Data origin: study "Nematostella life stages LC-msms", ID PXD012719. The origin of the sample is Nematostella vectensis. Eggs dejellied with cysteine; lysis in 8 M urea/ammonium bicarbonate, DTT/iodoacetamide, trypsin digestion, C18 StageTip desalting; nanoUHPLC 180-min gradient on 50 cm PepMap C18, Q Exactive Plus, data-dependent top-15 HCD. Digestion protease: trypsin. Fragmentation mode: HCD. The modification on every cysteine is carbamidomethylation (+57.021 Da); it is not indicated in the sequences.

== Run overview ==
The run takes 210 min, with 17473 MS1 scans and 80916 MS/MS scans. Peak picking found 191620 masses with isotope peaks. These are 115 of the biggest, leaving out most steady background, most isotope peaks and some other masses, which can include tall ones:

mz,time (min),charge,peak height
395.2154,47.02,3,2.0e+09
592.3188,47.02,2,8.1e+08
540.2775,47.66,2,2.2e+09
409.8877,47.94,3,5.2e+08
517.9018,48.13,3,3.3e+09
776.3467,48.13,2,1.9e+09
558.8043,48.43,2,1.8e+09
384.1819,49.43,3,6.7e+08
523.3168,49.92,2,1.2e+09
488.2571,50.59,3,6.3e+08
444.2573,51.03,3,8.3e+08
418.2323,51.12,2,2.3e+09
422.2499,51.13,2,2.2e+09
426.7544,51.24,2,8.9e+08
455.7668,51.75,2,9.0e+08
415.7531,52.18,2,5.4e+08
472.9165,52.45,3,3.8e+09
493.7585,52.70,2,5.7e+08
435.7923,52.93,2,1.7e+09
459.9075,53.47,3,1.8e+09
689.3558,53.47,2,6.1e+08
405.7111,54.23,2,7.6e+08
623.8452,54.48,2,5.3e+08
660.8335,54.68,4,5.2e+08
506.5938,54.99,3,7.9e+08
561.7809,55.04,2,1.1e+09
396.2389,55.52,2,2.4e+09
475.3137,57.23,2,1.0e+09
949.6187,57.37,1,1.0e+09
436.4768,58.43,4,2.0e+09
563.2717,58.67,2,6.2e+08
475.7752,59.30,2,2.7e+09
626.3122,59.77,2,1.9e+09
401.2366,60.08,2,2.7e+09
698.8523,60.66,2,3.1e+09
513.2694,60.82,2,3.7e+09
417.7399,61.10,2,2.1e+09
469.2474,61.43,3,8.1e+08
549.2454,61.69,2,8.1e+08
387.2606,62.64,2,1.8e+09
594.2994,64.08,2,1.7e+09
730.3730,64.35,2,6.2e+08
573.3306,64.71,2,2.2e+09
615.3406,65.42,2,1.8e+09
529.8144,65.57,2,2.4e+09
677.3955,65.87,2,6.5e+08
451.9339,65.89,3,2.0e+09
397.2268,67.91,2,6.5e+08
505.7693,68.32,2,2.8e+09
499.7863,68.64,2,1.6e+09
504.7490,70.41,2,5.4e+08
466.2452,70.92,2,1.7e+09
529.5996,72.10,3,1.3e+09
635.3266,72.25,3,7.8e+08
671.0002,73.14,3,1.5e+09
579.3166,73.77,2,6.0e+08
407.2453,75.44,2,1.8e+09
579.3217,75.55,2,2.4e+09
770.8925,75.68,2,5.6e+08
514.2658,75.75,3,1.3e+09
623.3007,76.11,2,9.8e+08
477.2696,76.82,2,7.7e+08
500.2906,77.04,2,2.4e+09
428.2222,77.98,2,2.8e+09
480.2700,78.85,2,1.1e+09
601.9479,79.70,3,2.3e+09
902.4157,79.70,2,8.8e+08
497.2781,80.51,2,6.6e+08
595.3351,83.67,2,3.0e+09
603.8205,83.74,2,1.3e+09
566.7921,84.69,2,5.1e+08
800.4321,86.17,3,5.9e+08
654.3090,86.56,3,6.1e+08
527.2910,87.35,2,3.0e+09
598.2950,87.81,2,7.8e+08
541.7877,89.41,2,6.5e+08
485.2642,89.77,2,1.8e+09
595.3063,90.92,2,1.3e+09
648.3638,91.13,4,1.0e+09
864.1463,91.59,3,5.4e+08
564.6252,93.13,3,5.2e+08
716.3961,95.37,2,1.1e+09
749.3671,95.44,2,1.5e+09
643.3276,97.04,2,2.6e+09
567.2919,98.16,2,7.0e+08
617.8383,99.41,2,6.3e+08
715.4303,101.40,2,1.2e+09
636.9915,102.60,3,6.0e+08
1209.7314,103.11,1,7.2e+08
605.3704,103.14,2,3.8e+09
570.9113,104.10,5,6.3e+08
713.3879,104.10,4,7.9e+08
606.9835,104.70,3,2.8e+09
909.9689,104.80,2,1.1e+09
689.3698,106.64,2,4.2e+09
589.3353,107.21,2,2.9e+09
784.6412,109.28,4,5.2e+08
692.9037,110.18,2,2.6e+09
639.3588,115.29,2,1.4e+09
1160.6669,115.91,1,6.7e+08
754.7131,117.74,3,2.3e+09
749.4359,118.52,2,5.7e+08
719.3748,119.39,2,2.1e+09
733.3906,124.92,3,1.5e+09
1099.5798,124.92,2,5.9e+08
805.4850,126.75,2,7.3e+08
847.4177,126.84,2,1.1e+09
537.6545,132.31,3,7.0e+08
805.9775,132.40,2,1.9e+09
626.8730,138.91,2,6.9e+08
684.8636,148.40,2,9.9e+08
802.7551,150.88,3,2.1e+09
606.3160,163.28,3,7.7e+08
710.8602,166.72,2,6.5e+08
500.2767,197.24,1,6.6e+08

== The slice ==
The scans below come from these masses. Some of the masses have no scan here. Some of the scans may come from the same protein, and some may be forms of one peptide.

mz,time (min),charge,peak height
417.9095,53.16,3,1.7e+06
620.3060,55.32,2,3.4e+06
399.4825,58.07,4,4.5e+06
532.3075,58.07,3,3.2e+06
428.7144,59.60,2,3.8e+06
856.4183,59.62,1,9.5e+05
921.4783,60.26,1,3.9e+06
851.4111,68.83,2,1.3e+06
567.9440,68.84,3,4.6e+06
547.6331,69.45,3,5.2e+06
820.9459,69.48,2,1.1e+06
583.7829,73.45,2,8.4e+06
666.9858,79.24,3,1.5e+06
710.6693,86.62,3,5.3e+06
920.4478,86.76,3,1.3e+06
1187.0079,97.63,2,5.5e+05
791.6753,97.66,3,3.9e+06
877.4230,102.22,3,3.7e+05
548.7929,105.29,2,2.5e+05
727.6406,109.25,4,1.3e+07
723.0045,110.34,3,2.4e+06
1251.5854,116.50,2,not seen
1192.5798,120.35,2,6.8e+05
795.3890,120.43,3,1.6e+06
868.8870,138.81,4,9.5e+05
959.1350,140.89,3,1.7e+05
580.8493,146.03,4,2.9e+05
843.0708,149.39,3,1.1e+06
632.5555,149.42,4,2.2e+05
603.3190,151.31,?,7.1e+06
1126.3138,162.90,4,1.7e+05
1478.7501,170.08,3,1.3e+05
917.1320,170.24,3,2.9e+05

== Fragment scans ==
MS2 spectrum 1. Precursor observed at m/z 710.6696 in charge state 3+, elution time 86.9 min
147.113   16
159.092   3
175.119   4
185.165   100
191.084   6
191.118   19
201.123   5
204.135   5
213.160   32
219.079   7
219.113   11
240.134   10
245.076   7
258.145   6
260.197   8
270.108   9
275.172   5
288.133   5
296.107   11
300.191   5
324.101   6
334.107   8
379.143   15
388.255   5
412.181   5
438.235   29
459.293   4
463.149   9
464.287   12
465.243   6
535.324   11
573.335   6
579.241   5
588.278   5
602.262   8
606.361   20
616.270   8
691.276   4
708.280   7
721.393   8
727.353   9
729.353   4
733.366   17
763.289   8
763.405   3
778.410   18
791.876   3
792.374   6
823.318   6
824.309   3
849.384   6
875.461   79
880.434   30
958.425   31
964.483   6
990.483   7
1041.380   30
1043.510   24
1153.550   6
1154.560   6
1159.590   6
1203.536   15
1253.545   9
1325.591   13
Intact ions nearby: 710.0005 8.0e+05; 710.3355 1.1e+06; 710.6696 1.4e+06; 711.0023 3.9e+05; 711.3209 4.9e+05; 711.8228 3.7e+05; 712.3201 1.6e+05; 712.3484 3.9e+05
Interpretation: LSDAAQFTCTASNGLQFNGK, probability 90%
From: Uncharacterized protein (NEMVEDRAFT_v1g236748, A7RYG0)
Identified fragments: y1 = 147.113, y2 = 204.135, y4 = 465.243, y7 = 763.405, y9 = 964.483, b2 = 201.123, b12 = 1253.545

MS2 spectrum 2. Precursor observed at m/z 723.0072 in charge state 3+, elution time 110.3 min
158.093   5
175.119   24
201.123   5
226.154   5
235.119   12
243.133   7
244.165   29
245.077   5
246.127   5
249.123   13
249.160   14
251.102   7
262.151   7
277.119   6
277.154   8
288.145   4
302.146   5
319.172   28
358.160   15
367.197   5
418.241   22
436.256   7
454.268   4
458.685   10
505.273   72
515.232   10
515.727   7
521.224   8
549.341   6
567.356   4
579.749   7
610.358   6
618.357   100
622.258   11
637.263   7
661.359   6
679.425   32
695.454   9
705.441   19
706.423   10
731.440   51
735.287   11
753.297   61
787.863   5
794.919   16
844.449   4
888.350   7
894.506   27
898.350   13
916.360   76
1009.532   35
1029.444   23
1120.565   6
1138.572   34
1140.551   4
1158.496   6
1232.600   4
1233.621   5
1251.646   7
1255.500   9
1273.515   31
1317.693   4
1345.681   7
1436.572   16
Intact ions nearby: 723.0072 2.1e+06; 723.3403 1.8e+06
Interpretation: HPASDGGMYIEDYIISVGSR, probability 99%
From: Uncharacterized protein (NEMVEDRAFT_v1g236748, A7RYG0)
Identified fragments: y1 = 175.119, y2 = 262.151, y3 = 319.172, y4 = 418.241, y5 = 505.273, y6 = 618.357, y7 = 731.440, y8 = 894.506, y9 = 1009.532, y10 = 1138.572, y11 = 1251.646, b2 = 235.119, b7 = 622.258, b8 = 753.297, b9 = 916.360, b9++ = 458.685, b10 = 1029.444, b10++ = 515.232, b11 = 1158.496, b11++ = 579.749, b12 = 1273.515, b12++ = 637.263, b13 = 1436.572, y1-NH3 = 158.093, y3-NH3 = 302.146, y10-H2O = 1120.565, b3-H2O = 288.145, b8-H2O = 735.287, b9-H2O = 898.350, b12-H2O = 1255.500, IS internal = 201.123, IE internal = 243.133, ED internal = 245.077, YI-CO internal = 249.160, YI internal = 277.154, IED internal = 358.160, YIED internal = 521.224

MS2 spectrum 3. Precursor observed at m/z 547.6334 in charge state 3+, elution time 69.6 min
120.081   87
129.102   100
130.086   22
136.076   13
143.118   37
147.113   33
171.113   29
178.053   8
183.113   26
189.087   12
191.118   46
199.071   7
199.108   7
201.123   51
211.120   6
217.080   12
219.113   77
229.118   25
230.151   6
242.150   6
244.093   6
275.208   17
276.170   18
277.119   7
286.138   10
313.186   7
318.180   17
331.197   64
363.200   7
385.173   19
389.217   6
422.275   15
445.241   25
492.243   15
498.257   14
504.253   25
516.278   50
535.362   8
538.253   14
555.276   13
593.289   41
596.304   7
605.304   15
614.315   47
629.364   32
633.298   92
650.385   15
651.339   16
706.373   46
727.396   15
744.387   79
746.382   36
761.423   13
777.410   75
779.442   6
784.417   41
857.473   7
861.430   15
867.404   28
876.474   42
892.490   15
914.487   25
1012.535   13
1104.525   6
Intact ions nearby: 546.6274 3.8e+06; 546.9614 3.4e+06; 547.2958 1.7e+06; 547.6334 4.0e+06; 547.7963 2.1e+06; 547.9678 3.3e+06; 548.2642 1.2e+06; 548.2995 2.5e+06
Interpretation: KTPSAEIGIDLANPSK, probability 99%
From: Uncharacterized protein (NEMVEDRAFT_v1g236748, A7RYG0)
Identified fragments: y1 = 147.113, y3 = 331.197, y4 = 445.241, y5 = 516.278, y6 = 629.364, y7 = 744.387, y8 = 857.473, y9 = 914.487, y14++ = 706.373, b2 = 230.151, b6 = 614.315, b7 = 727.396, b8 = 784.417, b10 = 1012.535, y1-H2O = 129.102, y1-NH3 = 130.086, y3-H2O = 313.186, b4-NH3++ = 199.108, b6-H2O = 596.304, b10-NH3++ = 498.257, TPS internal = 286.138, PSAE internal = 385.173, PSAEIG internal = 555.276

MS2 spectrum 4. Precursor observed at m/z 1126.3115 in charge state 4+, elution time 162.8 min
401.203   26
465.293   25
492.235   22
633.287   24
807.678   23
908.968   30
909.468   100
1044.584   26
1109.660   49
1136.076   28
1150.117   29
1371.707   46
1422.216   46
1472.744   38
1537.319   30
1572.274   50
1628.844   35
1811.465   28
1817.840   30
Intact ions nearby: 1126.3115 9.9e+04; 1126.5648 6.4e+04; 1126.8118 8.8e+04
Interpretation: ATDLWSETENVIAQTTDNVDVYNILIHN(deam)APDFPKFPSLGR, probability 25%; else ATDLWSETENVIAQTTDNVDVYN(deam)ILIHNAPDFPKFPSLGR, probability 20%
These differ only in where the modification sits.
From: Carboxypeptidase (NEMVEDRAFT_v1g136284, A7SX44), if the peptide is right
Identified fragments for the leading candidate: y20++ = 1150.117, y24++ = 1371.707, y25++ = 1422.216, y26++ = 1472.744, y28++ = 1572.274, y29++ = 1628.844, b4 = 401.203

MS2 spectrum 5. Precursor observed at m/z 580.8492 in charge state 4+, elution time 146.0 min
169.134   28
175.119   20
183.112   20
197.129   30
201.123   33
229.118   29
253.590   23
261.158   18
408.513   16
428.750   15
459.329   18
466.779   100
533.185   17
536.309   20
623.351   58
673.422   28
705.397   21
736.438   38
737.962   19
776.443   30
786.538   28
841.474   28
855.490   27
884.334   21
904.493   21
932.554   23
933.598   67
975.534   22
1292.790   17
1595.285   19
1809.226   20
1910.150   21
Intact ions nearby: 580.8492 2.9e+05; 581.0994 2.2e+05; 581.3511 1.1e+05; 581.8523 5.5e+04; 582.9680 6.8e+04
Interpretation: GAVGHLLGAAGAVEAIFTILALKK, probability 90%
From: beta-ketoacyl-[acyl-carrier-protein] synthase I (NEMVEDRAFT_v1g117182, A7SG79)
Identified fragments: y4 = 459.329, y7 = 786.538, y8 = 933.598, y12++ = 673.422, b8 = 705.397, b9 = 776.443, b11 = 904.493, b12 = 975.534

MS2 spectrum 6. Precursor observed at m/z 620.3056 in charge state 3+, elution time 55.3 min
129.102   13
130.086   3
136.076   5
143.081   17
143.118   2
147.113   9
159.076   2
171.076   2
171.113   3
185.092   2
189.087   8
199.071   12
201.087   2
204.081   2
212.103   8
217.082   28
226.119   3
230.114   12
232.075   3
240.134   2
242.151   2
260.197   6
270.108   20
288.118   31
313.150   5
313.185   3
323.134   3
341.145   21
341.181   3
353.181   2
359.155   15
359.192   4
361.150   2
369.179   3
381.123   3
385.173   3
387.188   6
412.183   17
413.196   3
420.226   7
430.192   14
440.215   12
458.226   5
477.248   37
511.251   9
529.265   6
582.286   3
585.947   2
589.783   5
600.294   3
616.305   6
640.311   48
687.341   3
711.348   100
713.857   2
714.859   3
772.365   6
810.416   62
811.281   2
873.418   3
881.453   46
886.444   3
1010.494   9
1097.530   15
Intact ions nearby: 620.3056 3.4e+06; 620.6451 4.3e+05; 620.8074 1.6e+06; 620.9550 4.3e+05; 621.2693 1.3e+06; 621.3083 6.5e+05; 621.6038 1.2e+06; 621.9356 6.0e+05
Interpretation: RAWAMAQAVTHYNN(deam)PK, probability 25%; else RAWAMAQAVTHYNNPK via the M+1 peak, probability 10%; else RAWAMAQ(deam)AVTHYNNPK, probability 10%
The 1 Da shift has two readings: isotope or deamidation.
From: pyridoxal 5'-phosphate synthase (glutamine hydrolyzing) (NEMVEDRAFT_v1g194582, A7SXL5), if the peptide is right
Identified fragments for the leading candidate: y1 = 147.113, y3 = 359.192, y6++ = 387.188, b5 = 616.305, b6 = 687.341, b8 = 886.444, y1-H2O = 129.102, y1-NH3 = 130.086, y3-H2O = 341.181, immonium Y = 136.076

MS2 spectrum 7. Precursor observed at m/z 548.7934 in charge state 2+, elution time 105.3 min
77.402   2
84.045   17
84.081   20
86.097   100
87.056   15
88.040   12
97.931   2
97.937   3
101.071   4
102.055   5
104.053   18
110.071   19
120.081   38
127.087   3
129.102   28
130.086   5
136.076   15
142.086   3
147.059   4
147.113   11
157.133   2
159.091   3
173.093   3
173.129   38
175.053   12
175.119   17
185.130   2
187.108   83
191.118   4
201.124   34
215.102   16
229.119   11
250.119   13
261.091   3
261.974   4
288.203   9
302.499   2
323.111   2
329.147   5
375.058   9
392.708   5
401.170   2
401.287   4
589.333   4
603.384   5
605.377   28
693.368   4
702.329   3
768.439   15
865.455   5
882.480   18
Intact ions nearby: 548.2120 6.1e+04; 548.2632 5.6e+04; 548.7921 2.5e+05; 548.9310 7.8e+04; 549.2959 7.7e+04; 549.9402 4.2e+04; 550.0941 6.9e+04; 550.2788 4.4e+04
Interpretation: DVNYGFLLR, probability 99%
From: Cytochrome b (NEMVEDRAFT_v1g90967, A7RRT2)
Identified fragments: y1 = 175.119, y2 = 288.203, y3 = 401.287, y5 = 605.377, y6 = 768.439, y7 = 882.480, b2 = 215.102, b3 = 329.147, y7-NH3 = 865.455, a1 = 88.040, a2 = 187.108, immonium L/I = 86.097, immonium N = 87.056, immonium F = 120.081, immonium Y = 136.076

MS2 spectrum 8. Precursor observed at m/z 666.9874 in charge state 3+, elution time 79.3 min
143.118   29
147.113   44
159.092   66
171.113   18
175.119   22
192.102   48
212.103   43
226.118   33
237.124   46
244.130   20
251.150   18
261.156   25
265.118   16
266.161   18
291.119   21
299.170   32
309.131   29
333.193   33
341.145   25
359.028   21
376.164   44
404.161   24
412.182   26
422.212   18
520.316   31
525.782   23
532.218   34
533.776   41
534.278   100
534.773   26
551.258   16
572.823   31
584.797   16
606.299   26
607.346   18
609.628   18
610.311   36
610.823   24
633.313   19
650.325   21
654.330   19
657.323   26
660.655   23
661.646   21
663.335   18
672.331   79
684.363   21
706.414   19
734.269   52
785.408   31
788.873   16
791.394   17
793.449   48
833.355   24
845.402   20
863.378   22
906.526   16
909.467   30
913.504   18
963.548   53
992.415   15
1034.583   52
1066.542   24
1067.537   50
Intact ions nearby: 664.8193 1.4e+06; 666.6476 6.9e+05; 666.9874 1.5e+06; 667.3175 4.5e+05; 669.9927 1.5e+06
Interpretation: GNHIEVLDKEDDNWWK via the M+1 peak, probability 99%
From: SH3 domain-containing protein (NEMVEDRAFT_v1g195585, A7T2F6)
Identified fragments: y1 = 147.113, y2 = 333.193, y4 = 633.313, y6 = 863.378, y7 = 992.415, y12++ = 788.873, y13++ = 845.402, y14+++ = 609.628, b3 = 309.131, b4 = 422.212, b5 = 551.258, b6 = 650.325, b3-H2O = 291.119, parent-H2O+++ = 660.655, immonium W = 159.092

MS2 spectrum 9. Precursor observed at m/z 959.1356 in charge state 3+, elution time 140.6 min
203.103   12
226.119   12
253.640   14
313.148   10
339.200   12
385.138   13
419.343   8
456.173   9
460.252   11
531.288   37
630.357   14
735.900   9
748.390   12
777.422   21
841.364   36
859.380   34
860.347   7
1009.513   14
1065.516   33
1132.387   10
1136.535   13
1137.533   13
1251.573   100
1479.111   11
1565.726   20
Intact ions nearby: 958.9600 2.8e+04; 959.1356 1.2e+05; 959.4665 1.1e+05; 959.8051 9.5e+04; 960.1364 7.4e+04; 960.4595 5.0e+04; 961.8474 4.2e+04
Interpretation: EGTDASQGIPQLISNIDACQFVADAVR, probability 40%
Identified fragments: y4 = 460.252, y5 = 531.288, y6 = 630.357, y7 = 777.422, y9 = 1065.516, y10 = 1136.535, y11 = 1251.573, y14 = 1565.726, b9 = 859.380, b4-H2O = 385.138, b5-H2O = 456.173, b9-H2O = 841.364, PQ internal = 226.119, IPQ internal = 339.200, y10 isotope = 1137.533

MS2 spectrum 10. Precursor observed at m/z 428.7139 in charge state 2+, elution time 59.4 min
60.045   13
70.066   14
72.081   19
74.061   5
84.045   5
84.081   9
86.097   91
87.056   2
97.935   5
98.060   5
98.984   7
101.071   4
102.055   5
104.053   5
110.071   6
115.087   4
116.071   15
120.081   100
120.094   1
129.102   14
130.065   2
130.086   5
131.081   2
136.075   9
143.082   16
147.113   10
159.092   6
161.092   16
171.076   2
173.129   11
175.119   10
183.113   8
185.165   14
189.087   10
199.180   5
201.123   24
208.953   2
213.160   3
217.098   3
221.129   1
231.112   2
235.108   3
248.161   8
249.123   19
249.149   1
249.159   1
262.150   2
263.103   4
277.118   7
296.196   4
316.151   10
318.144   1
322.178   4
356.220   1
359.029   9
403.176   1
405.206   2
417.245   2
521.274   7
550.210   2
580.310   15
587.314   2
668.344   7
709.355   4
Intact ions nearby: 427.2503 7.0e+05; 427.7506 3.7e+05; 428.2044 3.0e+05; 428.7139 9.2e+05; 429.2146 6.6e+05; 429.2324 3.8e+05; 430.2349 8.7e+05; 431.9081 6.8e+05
Interpretation: STFSWTK, probability 90%
From: Uncharacterized protein (NEMVEDRAFT_v1g236748, A7RYG0)
Identified fragments: y1 = 147.113, y2 = 248.161, y4 = 521.274, y5 = 668.344, b2 = 189.087, y1-H2O = 129.102, y1-NH3 = 130.086, b2-H2O = 171.076, b3-H2O = 318.144, a1 = 60.045, a2 = 161.092, immonium T = 74.061, immonium K-NH3 = 84.081, immonium F = 120.081, immonium W = 159.092

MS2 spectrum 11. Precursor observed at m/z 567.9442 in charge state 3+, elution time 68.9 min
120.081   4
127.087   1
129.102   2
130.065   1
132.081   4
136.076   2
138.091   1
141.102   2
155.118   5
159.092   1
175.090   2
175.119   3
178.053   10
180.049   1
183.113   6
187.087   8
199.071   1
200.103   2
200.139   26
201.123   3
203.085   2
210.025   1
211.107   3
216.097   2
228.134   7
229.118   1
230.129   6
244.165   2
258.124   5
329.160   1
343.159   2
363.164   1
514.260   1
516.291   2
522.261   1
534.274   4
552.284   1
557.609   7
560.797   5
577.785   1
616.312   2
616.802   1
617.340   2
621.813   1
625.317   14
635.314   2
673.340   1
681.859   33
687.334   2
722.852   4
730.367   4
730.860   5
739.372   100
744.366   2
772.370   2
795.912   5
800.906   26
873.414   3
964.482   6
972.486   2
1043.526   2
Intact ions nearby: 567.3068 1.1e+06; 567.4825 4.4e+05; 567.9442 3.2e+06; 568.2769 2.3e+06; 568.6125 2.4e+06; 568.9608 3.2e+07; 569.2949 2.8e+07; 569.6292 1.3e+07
Interpretation: AWAMAQAVTHYNNPK, probability 90%
From: pyridoxal 5'-phosphate synthase (glutamine hydrolyzing) (NEMVEDRAFT_v1g194582, A7SXL5)
Identified fragments: y2 = 244.165, y5 = 635.314, y6 = 772.370, y7 = 873.414, y8 = 972.486, y9 = 1043.526, y9++ = 522.261, y11++ = 621.813, y12++ = 687.334, y13++ = 722.852, b2 = 258.124, b3 = 329.160, y1-H2O = 129.102, y10-NH3++ = 577.785, a2 = 230.129, immonium Y = 136.076, immonium W = 159.092

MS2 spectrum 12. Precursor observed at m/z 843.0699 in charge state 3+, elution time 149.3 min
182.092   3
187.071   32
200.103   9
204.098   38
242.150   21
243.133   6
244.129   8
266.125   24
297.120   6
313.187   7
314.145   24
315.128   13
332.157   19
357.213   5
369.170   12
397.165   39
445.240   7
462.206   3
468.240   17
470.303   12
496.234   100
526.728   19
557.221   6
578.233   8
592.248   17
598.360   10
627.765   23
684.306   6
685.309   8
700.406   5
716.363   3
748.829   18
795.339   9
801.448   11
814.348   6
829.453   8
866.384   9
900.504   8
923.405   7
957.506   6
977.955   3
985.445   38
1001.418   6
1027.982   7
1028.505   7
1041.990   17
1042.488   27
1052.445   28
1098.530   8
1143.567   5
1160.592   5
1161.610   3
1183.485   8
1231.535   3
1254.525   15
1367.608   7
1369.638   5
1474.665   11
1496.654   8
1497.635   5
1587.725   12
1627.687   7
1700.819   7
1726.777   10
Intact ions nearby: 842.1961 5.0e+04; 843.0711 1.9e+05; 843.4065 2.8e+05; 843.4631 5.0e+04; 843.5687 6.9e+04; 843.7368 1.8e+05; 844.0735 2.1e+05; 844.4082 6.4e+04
Interpretation: AGHMVPSDAGEMALEMVKDIIQAN, probability 99%
From: Carboxypeptidase (NEMVEDRAFT_v1g136284, A7SX44)
Identified fragments: y2 = 204.098, y3 = 332.157, y4 = 445.240, y7 = 801.448, y10 = 1160.592, b3 = 266.125, b4 = 397.165, b5 = 496.234, b8 = 795.339, b9 = 866.384, b10 = 923.405, b10++ = 462.206, b11 = 1052.445, b11++ = 526.728, b12 = 1183.485, b12++ = 592.248, b13 = 1254.525, b13++ = 627.765, b14 = 1367.608, b14++ = 684.306, b15 = 1496.654, b15++ = 748.829, b16 = 1627.687, b16++ = 814.348, b17 = 1726.777, b19++ = 985.445, b20++ = 1041.990, b21++ = 1098.530, y2-NH3 = 187.071, y3-H2O = 314.145, y3-NH3 = 315.128, y10-NH3 = 1143.567, a4 = 369.170, a5 = 468.240, QA internal = 200.103, IQ internal = 242.150, LE internal = 243.133, KD internal = 244.129, IQA internal = 313.187, KDI internal = 357.213, PSDAGE internal = 557.221, b20++ isotope = 1042.488

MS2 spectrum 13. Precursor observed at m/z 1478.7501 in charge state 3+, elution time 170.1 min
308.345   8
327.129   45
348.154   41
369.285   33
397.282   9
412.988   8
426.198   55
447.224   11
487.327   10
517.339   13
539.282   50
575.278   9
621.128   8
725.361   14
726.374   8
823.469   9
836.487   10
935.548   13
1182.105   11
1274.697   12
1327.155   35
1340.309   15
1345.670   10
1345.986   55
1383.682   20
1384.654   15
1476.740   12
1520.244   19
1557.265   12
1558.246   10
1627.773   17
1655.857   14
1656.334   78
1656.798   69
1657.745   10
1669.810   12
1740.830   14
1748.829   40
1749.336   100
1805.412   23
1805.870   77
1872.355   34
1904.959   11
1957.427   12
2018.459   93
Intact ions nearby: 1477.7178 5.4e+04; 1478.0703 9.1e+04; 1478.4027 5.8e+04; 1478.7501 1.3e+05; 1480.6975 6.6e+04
Interpretation: LGIIPNDVIWGSQSGELFTYQ(deam)SEDFMRPVISDVSYLLNK via the M+2 peak, probability 65%; else LGIIPNDVIWGSQSGELFTYQSEDFMRPVISDVSYLLN(deam)K via the M+2 peak, probability 10%
From: Carboxypeptidase (NEMVEDRAFT_v1g136284, A7SX44), if the peptide is right
Identified fragments for the leading candidate: y4 = 487.327, y7 = 836.487, y22++ = 1327.155, y23++ = 1383.682, y25++ = 1476.740, y26++ = 1520.244, y28++ = 1627.773, y30++ = 1749.336, y31++ = 1805.870, y35++ = 2018.459, b4 = 397.282, b9 = 935.548, y30-NH3++ = 1740.830, a4 = 369.285, PND internal = 327.129, PNDV internal = 426.198, GELF internal = 447.224, PNDVI internal = 539.282, PNDVIW internal = 725.361

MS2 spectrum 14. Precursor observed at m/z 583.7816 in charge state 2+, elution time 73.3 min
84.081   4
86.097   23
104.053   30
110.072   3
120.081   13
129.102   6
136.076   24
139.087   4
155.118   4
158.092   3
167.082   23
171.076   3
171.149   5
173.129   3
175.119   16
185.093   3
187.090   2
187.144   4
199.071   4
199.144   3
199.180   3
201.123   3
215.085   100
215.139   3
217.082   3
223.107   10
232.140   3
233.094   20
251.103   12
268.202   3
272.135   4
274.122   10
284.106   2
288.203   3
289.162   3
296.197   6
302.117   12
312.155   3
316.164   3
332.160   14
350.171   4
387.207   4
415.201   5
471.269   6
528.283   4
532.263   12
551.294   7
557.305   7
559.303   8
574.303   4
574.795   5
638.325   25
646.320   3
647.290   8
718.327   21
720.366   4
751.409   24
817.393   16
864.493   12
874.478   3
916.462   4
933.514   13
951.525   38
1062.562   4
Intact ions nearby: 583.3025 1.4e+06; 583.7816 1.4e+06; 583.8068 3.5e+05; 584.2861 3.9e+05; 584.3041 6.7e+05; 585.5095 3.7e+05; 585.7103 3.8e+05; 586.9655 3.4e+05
Interpretation: YSVVADWNGR, probability 99%
From: Uncharacterized protein (NEMVEDRAFT_v1g236748, A7RYG0)
Identified fragments: y1 = 175.119, y2 = 232.140, y4 = 532.263, y5 = 647.290, y6 = 718.327, y7 = 817.393, y8 = 916.462, b2 = 251.103, b3 = 350.171, y1-NH3 = 158.092, b2-H2O = 233.094, b3-H2O = 332.160, a2 = 223.107, immonium Y = 136.076

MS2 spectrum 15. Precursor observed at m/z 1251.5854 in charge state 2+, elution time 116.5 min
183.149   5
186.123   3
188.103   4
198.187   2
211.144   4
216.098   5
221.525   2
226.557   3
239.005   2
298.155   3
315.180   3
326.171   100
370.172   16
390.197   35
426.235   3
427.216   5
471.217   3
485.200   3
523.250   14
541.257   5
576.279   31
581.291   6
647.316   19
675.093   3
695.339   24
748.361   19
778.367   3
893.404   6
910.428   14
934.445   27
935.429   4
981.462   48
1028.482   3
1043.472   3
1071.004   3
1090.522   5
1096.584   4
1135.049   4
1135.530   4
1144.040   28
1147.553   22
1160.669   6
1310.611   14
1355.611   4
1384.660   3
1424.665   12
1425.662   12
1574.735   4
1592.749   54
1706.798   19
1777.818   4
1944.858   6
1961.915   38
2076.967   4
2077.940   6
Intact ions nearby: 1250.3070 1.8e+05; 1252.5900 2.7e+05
Interpretation: NTPLDPSANPANYGGVWTAWKDQ, probability 99%
From: Sulfatase N-terminal domain-containing protein (NEMVEDRAFT_v1g157973, A7RFN2)
Identified fragments: y3 = 390.197, y4 = 576.279, y5 = 647.316, y6 = 748.361, y7 = 934.445, y9 = 1090.522, y10 = 1147.553, y11 = 1310.611, y12 = 1424.665, y14 = 1592.749, y15 = 1706.798, y16 = 1777.818, y18 = 1961.915, y18++ = 981.462, y19 = 2076.967, y21++ = 1144.040, b2 = 216.098, b4 = 426.235, b5 = 541.257, b9 = 910.428, b13 = 1355.611, y14-H2O = 1574.735, y18-NH3 = 1944.858, y21-H2O++ = 1135.049, y21-NH3++ = 1135.530, b5-H2O = 523.250, b8-H2O = 778.367, b9-NH3 = 893.404, a2 = 188.103, PL-CO internal = 183.149, PL internal = 211.144, WK internal = 315.180, PLD internal = 326.171, PSAN internal = 370.172, TPLD internal = 427.216, PLDPSA internal = 581.291, y12 isotope = 1425.662

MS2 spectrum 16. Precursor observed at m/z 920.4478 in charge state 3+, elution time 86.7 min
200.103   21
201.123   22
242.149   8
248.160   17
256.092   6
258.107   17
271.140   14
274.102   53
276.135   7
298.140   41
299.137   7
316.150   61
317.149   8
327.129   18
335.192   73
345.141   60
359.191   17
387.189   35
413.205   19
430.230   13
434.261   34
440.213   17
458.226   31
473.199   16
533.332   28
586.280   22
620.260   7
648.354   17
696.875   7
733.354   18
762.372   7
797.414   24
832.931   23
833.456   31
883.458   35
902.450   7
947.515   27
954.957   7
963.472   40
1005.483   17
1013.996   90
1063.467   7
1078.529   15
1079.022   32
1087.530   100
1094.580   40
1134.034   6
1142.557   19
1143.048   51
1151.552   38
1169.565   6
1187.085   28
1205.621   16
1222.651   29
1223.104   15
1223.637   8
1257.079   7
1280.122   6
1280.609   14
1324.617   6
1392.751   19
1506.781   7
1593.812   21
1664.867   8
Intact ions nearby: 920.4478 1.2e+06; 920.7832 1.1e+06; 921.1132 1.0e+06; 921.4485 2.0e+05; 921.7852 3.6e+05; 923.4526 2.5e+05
Relative to scan 1, this peptide measures about 629.33 Da heavier. Shared peaks include scan 1's b2. Moved by the same mass: that scan's y4 to 1094.580 (y10 here), y7 to 1392.751 (y13 here), y9 to 1593.812 (y15 here).
Interpretation: LSDAAQFTCTASNGLQFNGKDVVSTK, probability 99%
From: Uncharacterized protein (NEMVEDRAFT_v1g236748, A7RYG0)
Identified fragments: y2 = 248.160, y3 = 335.192, y4 = 434.261, y5 = 533.332, y6 = 648.354, y9 = 947.515, y10 = 1094.580, y11 = 1222.651, y13 = 1392.751, y13++ = 696.875, y14 = 1506.781, y15 = 1593.812, y15++ = 797.414, y16 = 1664.867, y16++ = 832.931, y17++ = 883.458, y18++ = 963.472, y19++ = 1013.996, y20++ = 1087.530, y21++ = 1151.552, y22++ = 1187.085, y24++ = 1280.122, b2 = 201.123, b3 = 316.150, b4 = 387.189, b5 = 458.226, b6 = 586.280, b7 = 733.354, y11-NH3 = 1205.621, y18-NH3++ = 954.957, y19-NH3++ = 1005.483, y20-H2O++ = 1078.529, y20-NH3++ = 1079.022, y21-H2O++ = 1142.557, y21-NH3++ = 1143.048, b3-H2O = 298.140, b5-H2O = 440.213, a4 = 359.191, a5 = 430.230, AQ internal = 200.103, LQ internal = 242.149, SDA-H2O internal = 256.092, DAA internal = 258.107, AAQ internal = 271.140, SDA internal = 274.102, QF internal = 276.135, SDAA internal = 345.141

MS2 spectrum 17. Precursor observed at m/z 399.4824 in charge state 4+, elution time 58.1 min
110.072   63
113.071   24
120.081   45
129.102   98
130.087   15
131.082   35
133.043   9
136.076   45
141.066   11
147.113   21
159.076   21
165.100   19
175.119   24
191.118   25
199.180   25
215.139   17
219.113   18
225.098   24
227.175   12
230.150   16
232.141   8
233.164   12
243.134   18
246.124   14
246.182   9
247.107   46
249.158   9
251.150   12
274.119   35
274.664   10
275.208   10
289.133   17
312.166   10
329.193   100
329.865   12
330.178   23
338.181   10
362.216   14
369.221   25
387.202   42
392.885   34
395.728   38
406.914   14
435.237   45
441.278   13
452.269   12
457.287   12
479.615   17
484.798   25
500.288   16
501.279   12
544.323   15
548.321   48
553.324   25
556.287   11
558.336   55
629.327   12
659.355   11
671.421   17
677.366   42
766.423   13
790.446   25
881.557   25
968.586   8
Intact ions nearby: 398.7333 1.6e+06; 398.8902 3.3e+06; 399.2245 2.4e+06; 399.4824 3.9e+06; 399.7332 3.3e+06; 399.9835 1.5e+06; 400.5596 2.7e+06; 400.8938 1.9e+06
Interpretation: GTAFIHSPLITKPGR, probability 99%
From: Sulfatase N-terminal domain-containing protein (NEMVEDRAFT_v1g157973, A7RFN2)
Identified fragments: y1 = 175.119, y2 = 232.141, y3 = 329.193, y3++ = 165.100, y4 = 457.287, y5 = 558.336, y6 = 671.421, y8 = 881.557, y8++ = 441.278, y9 = 968.586, y9++ = 484.798, y10++ = 553.324, y10+++ = 369.221, y11+++ = 406.914, y13+++ = 479.615, b2 = 159.076, y3-NH3 = 312.166, y10-H2O++ = 544.323, b2-H2O = 141.066, a2 = 131.082, IHS internal = 338.181, IHSP internal = 435.237, immonium H = 110.072, immonium F = 120.081

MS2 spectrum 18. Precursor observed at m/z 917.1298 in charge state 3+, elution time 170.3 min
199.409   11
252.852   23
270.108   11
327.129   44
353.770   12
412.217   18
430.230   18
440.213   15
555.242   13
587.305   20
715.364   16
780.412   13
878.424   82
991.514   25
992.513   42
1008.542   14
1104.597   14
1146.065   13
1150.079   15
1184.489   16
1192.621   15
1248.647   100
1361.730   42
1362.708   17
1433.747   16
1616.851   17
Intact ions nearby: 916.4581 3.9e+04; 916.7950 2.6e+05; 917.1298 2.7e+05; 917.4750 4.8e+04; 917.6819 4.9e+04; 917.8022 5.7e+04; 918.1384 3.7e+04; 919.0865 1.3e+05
Interpretation: EGTGIDWATAEALALGSLLYQGFHAR via the M+2 peak, probability 90%
From: Transketolase-like pyrimidine-binding domain-containing protein (NEMVEDRAFT_v1g183837, A7RZQ9)
Identified fragments: y5 = 587.305, y6 = 715.364, y7 = 878.424, y8 = 991.514, y9 = 1104.597, y11 = 1248.647, y12 = 1361.730, b3-H2O = 270.108, b4-H2O = 327.129, b5-H2O = 440.213, b6-H2O = 555.242, y8 isotope = 992.513

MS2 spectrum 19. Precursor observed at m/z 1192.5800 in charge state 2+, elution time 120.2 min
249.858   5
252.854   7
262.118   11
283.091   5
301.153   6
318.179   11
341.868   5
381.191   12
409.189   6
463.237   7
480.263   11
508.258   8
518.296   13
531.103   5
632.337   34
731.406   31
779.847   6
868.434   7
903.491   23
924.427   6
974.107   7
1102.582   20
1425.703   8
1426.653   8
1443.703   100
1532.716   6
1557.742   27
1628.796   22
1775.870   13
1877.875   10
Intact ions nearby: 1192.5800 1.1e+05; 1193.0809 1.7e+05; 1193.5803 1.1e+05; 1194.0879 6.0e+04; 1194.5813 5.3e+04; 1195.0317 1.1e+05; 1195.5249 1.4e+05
Interpretation: GFGFVTFANPEDAQTAVNSLNGK, probability 99%
From: RRM domain-containing protein (NEMVEDRAFT_v1g246171, A7SMA7)
Identified fragments: y3 = 318.179, y5 = 518.296, y6 = 632.337, y7 = 731.406, y9 = 903.491, y11 = 1102.582, y14 = 1443.703, y15 = 1557.742, y16 = 1628.796, y17 = 1775.870, b3 = 262.118, b4 = 409.189, b5 = 508.258, y3-NH3 = 301.153, y14-H2O = 1425.703, b9-NH3 = 924.427, a4 = 381.191, a5 = 480.263

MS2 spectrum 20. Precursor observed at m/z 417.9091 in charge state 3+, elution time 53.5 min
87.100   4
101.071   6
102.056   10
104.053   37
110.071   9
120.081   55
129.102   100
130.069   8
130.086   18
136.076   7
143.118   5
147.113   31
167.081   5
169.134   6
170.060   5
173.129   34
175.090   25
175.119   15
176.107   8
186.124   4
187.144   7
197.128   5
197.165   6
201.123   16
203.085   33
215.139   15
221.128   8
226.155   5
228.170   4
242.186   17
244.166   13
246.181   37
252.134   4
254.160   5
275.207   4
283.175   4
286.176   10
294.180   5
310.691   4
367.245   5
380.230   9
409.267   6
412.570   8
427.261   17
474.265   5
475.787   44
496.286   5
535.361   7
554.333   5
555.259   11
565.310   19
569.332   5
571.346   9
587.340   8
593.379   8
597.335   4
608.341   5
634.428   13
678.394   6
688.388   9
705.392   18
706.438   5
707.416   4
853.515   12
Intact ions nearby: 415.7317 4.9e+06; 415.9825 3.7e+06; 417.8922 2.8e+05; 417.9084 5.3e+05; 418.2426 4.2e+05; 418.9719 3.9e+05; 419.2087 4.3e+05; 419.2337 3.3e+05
Interpretation: MAVPPGKPLDVK, probability 99%
From: Uncharacterized protein (NEMVEDRAFT_v1g236748, A7RYG0)
Identified fragments: y1 = 147.113, y2 = 246.181, y5 = 571.346, y5++ = 286.176, y8 = 853.515, y8++ = 427.261, y9++ = 475.787, b2 = 203.085, y1-H2O = 129.102, y1-NH3 = 130.086, y2-H2O = 228.170, a2 = 175.090, PPG internal = 252.134, PGK internal = 283.175, VPP internal = 294.180, PPGK internal = 380.230, PGKPLD internal = 608.341, immonium M = 104.053

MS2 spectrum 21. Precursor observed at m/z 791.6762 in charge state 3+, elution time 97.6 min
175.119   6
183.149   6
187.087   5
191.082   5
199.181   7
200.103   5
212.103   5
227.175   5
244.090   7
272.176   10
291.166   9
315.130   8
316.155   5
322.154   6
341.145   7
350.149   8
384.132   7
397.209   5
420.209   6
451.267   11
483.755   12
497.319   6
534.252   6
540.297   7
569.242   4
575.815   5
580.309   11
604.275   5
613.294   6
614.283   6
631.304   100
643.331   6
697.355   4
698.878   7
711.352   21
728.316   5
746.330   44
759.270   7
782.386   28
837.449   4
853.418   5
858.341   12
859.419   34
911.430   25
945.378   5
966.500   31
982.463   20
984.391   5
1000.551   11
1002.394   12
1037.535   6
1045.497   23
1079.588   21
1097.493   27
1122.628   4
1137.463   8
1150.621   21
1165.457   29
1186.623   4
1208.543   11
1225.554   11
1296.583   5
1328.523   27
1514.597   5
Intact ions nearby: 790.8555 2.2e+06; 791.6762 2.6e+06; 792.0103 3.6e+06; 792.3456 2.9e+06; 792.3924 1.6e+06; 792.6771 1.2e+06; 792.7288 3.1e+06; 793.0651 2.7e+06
Interpretation: MDHPDYVSGYYWIDPNEGSK, probability 99%
From: Uncharacterized protein (NEMVEDRAFT_v1g204742, A7S046)
Identified fragments: y3 = 291.166, y4 = 420.209, y5 = 534.252, y6 = 631.304, y6++ = 316.155, y7 = 746.330, y8 = 859.419, y9 = 1045.497, y10 = 1208.543, b3 = 384.132, b6 = 759.270, b7 = 858.341, b8 = 945.378, b9 = 1002.394, b10 = 1165.457, b11 = 1328.523, b12 = 1514.597, y6-H2O = 613.294, y6-NH3 = 614.283, y7-H2O = 728.316, b9-H2O = 984.391, a10 = 1137.463, PN internal = 212.103, YW-CO internal = 322.154, PNE internal = 341.145, YW internal = 350.149

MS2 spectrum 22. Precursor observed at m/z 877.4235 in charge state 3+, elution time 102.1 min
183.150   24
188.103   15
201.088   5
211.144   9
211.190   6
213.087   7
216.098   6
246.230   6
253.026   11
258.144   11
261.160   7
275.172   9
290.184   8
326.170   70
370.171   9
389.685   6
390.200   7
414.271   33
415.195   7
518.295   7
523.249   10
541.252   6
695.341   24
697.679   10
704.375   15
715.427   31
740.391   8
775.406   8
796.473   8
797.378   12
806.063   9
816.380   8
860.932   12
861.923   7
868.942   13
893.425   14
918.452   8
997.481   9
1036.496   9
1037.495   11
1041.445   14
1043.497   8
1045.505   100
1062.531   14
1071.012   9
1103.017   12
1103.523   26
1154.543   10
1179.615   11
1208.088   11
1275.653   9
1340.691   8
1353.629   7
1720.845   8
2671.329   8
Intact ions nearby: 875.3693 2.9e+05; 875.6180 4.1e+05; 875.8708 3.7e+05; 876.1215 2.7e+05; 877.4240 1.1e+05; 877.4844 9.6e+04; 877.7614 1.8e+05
Compared with scan 15, the neutral mass is about 128.09 Da heavier. Shared peaks include that scan's b2 and b5. Moved by the same mass: that scan's y3 to 518.295 (y4 here), y4 to 704.375 (y5 here), y5 to 775.406 (y6 here), y7 to 1062.531 (y8 here), y10 to 1275.653 (y11 here).
Interpretation: NTPLDPSANPANYGGVWTAWKDQK, probability 90%
From: Sulfatase N-terminal domain-containing protein (NEMVEDRAFT_v1g157973, A7RFN2)
Identified fragments: y2 = 275.172, y3 = 390.200, y4 = 518.295, y5 = 704.375, y6 = 775.406, y8 = 1062.531, y11 = 1275.653, y15 = 1720.845, y15++ = 860.932, y19++ = 1045.505, y20++ = 1103.017, y22++ = 1208.088, b2 = 216.098, b5 = 541.252, y2-NH3 = 258.144, y19-H2O++ = 1036.496, b5-H2O = 523.249, a2 = 188.103, PLD internal = 326.170, PSAN internal = 370.171, y20++ isotope = 1103.523

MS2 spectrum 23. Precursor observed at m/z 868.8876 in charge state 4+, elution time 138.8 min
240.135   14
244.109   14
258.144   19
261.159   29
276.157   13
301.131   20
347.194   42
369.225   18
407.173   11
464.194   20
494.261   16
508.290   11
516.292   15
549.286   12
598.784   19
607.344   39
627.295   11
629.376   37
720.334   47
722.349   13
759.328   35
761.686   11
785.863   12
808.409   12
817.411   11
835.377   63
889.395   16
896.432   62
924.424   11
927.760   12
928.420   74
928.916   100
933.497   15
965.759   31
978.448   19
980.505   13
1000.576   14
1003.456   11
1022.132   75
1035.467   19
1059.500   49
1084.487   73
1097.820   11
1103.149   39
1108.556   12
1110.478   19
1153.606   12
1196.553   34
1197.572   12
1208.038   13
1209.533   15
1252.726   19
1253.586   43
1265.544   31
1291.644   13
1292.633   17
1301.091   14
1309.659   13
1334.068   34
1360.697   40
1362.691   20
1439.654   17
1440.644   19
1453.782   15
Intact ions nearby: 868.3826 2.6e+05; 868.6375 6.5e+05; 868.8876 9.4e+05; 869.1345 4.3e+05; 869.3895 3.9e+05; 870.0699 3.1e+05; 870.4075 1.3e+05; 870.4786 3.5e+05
Interpretation: YGWGLDLHDSEQDVWTEWGHYSSDLFAEK via the M+2 peak, probability 75%; else YGWGLDLHDSEQ(deam)DVWTEWGHYSSDLFAEK via the M+1 peak, probability 25%
The 1 Da shift has two readings: isotope or deamidation.
From: Sulfatase N-terminal domain-containing protein (NEMVEDRAFT_v1g157973, A7RFN2)
Identified fragments for the leading candidate: y2 = 276.157, y3 = 347.194, y4 = 494.261, y5 = 607.344, y8 = 896.432, y9 = 1059.500, y10 = 1196.553, y10++ = 598.784, y11 = 1253.586, y11++ = 627.295, y12 = 1439.654, y12++ = 720.334, y14++ = 835.377, y15++ = 928.420, y17++ = 1035.467, y22+++ = 889.395, y26+++ = 1022.132, y28+++ = 1103.149, b3 = 407.173, b4 = 464.194, y2-H2O = 258.144, b8-H2O = 924.424, GW internal = 244.109, LF internal = 261.159, HY internal = 301.131, y15++ isotope = 928.916

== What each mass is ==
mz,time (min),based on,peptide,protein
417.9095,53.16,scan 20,MAVPPGKPLDVK,Uncharacterized protein (A7RYG0)
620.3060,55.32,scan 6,RAWAMAQAVTHYNN(deam)PK (only a guess),"pyridoxal 5'-phosphate synthase (glutamine hydrolyzing) (A7SXL5), if the peptide is right"
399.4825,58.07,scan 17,GTAFIHSPLITKPGR,Sulfatase N-terminal domain-containing protein (A7RFN2)
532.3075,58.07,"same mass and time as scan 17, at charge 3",GTAFIHSPLITKPGR,Sulfatase N-terminal domain-containing protein (A7RFN2)
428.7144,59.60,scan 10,STFSWTK,Uncharacterized protein (A7RYG0)
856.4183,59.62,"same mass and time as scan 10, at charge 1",STFSWTK,Uncharacterized protein (A7RYG0)
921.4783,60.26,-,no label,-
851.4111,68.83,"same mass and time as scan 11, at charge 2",AWAMAQAVTHYNNPK,pyridoxal 5'-phosphate synthase (glutamine hydrolyzing) (A7SXL5)
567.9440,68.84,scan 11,AWAMAQAVTHYNNPK,pyridoxal 5'-phosphate synthase (glutamine hydrolyzing) (A7SXL5)
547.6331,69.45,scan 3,KTPSAEIGIDLANPSK,Uncharacterized protein (A7RYG0)
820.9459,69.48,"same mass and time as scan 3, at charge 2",KTPSAEIGIDLANPSK,Uncharacterized protein (A7RYG0)
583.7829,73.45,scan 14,YSVVADWNGR,Uncharacterized protein (A7RYG0)
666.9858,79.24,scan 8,GNHIEVLDKEDDNWWK via the M+1 peak,SH3 domain-containing protein (A7T2F6)
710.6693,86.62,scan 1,LSDAAQFTCTASNGLQFNGK,Uncharacterized protein (A7RYG0)
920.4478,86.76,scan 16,LSDAAQFTCTASNGLQFNGKDVVSTK,Uncharacterized protein (A7RYG0)
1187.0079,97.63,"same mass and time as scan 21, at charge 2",MDHPDYVSGYYWIDPNEGSK,Uncharacterized protein (A7S046)
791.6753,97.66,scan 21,MDHPDYVSGYYWIDPNEGSK,Uncharacterized protein (A7S046)
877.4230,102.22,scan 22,NTPLDPSANPANYGGVWTAWKDQK,Sulfatase N-terminal domain-containing protein (A7RFN2)
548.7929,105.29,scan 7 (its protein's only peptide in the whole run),DVNYGFLLR,Cytochrome b (A7RRT2) (rests on one peptide)
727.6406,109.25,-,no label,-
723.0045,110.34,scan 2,HPASDGGMYIEDYIISVGSR,Uncharacterized protein (A7RYG0)
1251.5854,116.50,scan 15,NTPLDPSANPANYGGVWTAWKDQ,Sulfatase N-terminal domain-containing protein (A7RFN2)
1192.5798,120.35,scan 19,GFGFVTFANPEDAQTAVNSLNGK,RRM domain-containing protein (A7SMA7)
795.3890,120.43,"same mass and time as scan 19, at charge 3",GFGFVTFANPEDAQTAVNSLNGK,RRM domain-containing protein (A7SMA7)
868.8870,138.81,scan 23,YGWGLDLHDSEQDVWTEWGHYSSDLFAEK via the M+2 peak (uncertain),Sulfatase N-terminal domain-containing protein (A7RFN2)
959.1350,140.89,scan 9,EGTDASQGIPQLISNIDACQFVADAVR (only a guess),-
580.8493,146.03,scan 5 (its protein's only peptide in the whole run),GAVGHLLGAAGAVEAIFTILALKK,beta-ketoacyl-[acyl-carrier-protein] synthase I (A7SG79) (rests on one peptide)
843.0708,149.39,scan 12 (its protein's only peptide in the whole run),AGHMVPSDAGEMALEMVKDIIQAN,Carboxypeptidase (A7SX44) (rests on one peptide)
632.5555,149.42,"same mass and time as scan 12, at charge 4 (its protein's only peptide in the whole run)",AGHMVPSDAGEMALEMVKDIIQAN,Carboxypeptidase (A7SX44) (rests on one peptide)
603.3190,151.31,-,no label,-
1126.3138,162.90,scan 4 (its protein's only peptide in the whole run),ATDLWSETENVIAQTTDNVDVYNILIHN(deam)APDFPKFPSLGR (only a guess),"Carboxypeptidase (A7SX44), if the peptide is right (rests on one peptide)"
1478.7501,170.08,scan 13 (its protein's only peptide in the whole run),LGIIPNDVIWGSQSGELFTYQ(deam)SEDFMRPVISDVSYLLNK via the M+2 peak (uncertain),"Carboxypeptidase (A7SX44), if the peptide is right (rests on one peptide)"
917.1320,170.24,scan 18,EGTGIDWATAEALALGSLLYQGFHAR via the M+2 peak,Transketolase-like pyrimidine-binding domain-containing protein (A7RZQ9)

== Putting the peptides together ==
- Scans 1, 2, 3, 10, 14, 16 and 20: 7 peptides of Uncharacterized protein (NEMVEDRAFT_v1g236748, A7RYG0). These scans cover residues 137-143, 176-185, 239-254, 358-383, 478-489 and 503-522 of its 753 residues.
- Scans 15, 17, 22 and 23: 4 peptides of Sulfatase N-terminal domain-containing protein (NEMVEDRAFT_v1g157973, A7RFN2). These scans cover residues 164-192, 311-325 and 486-509 of its 512 residues.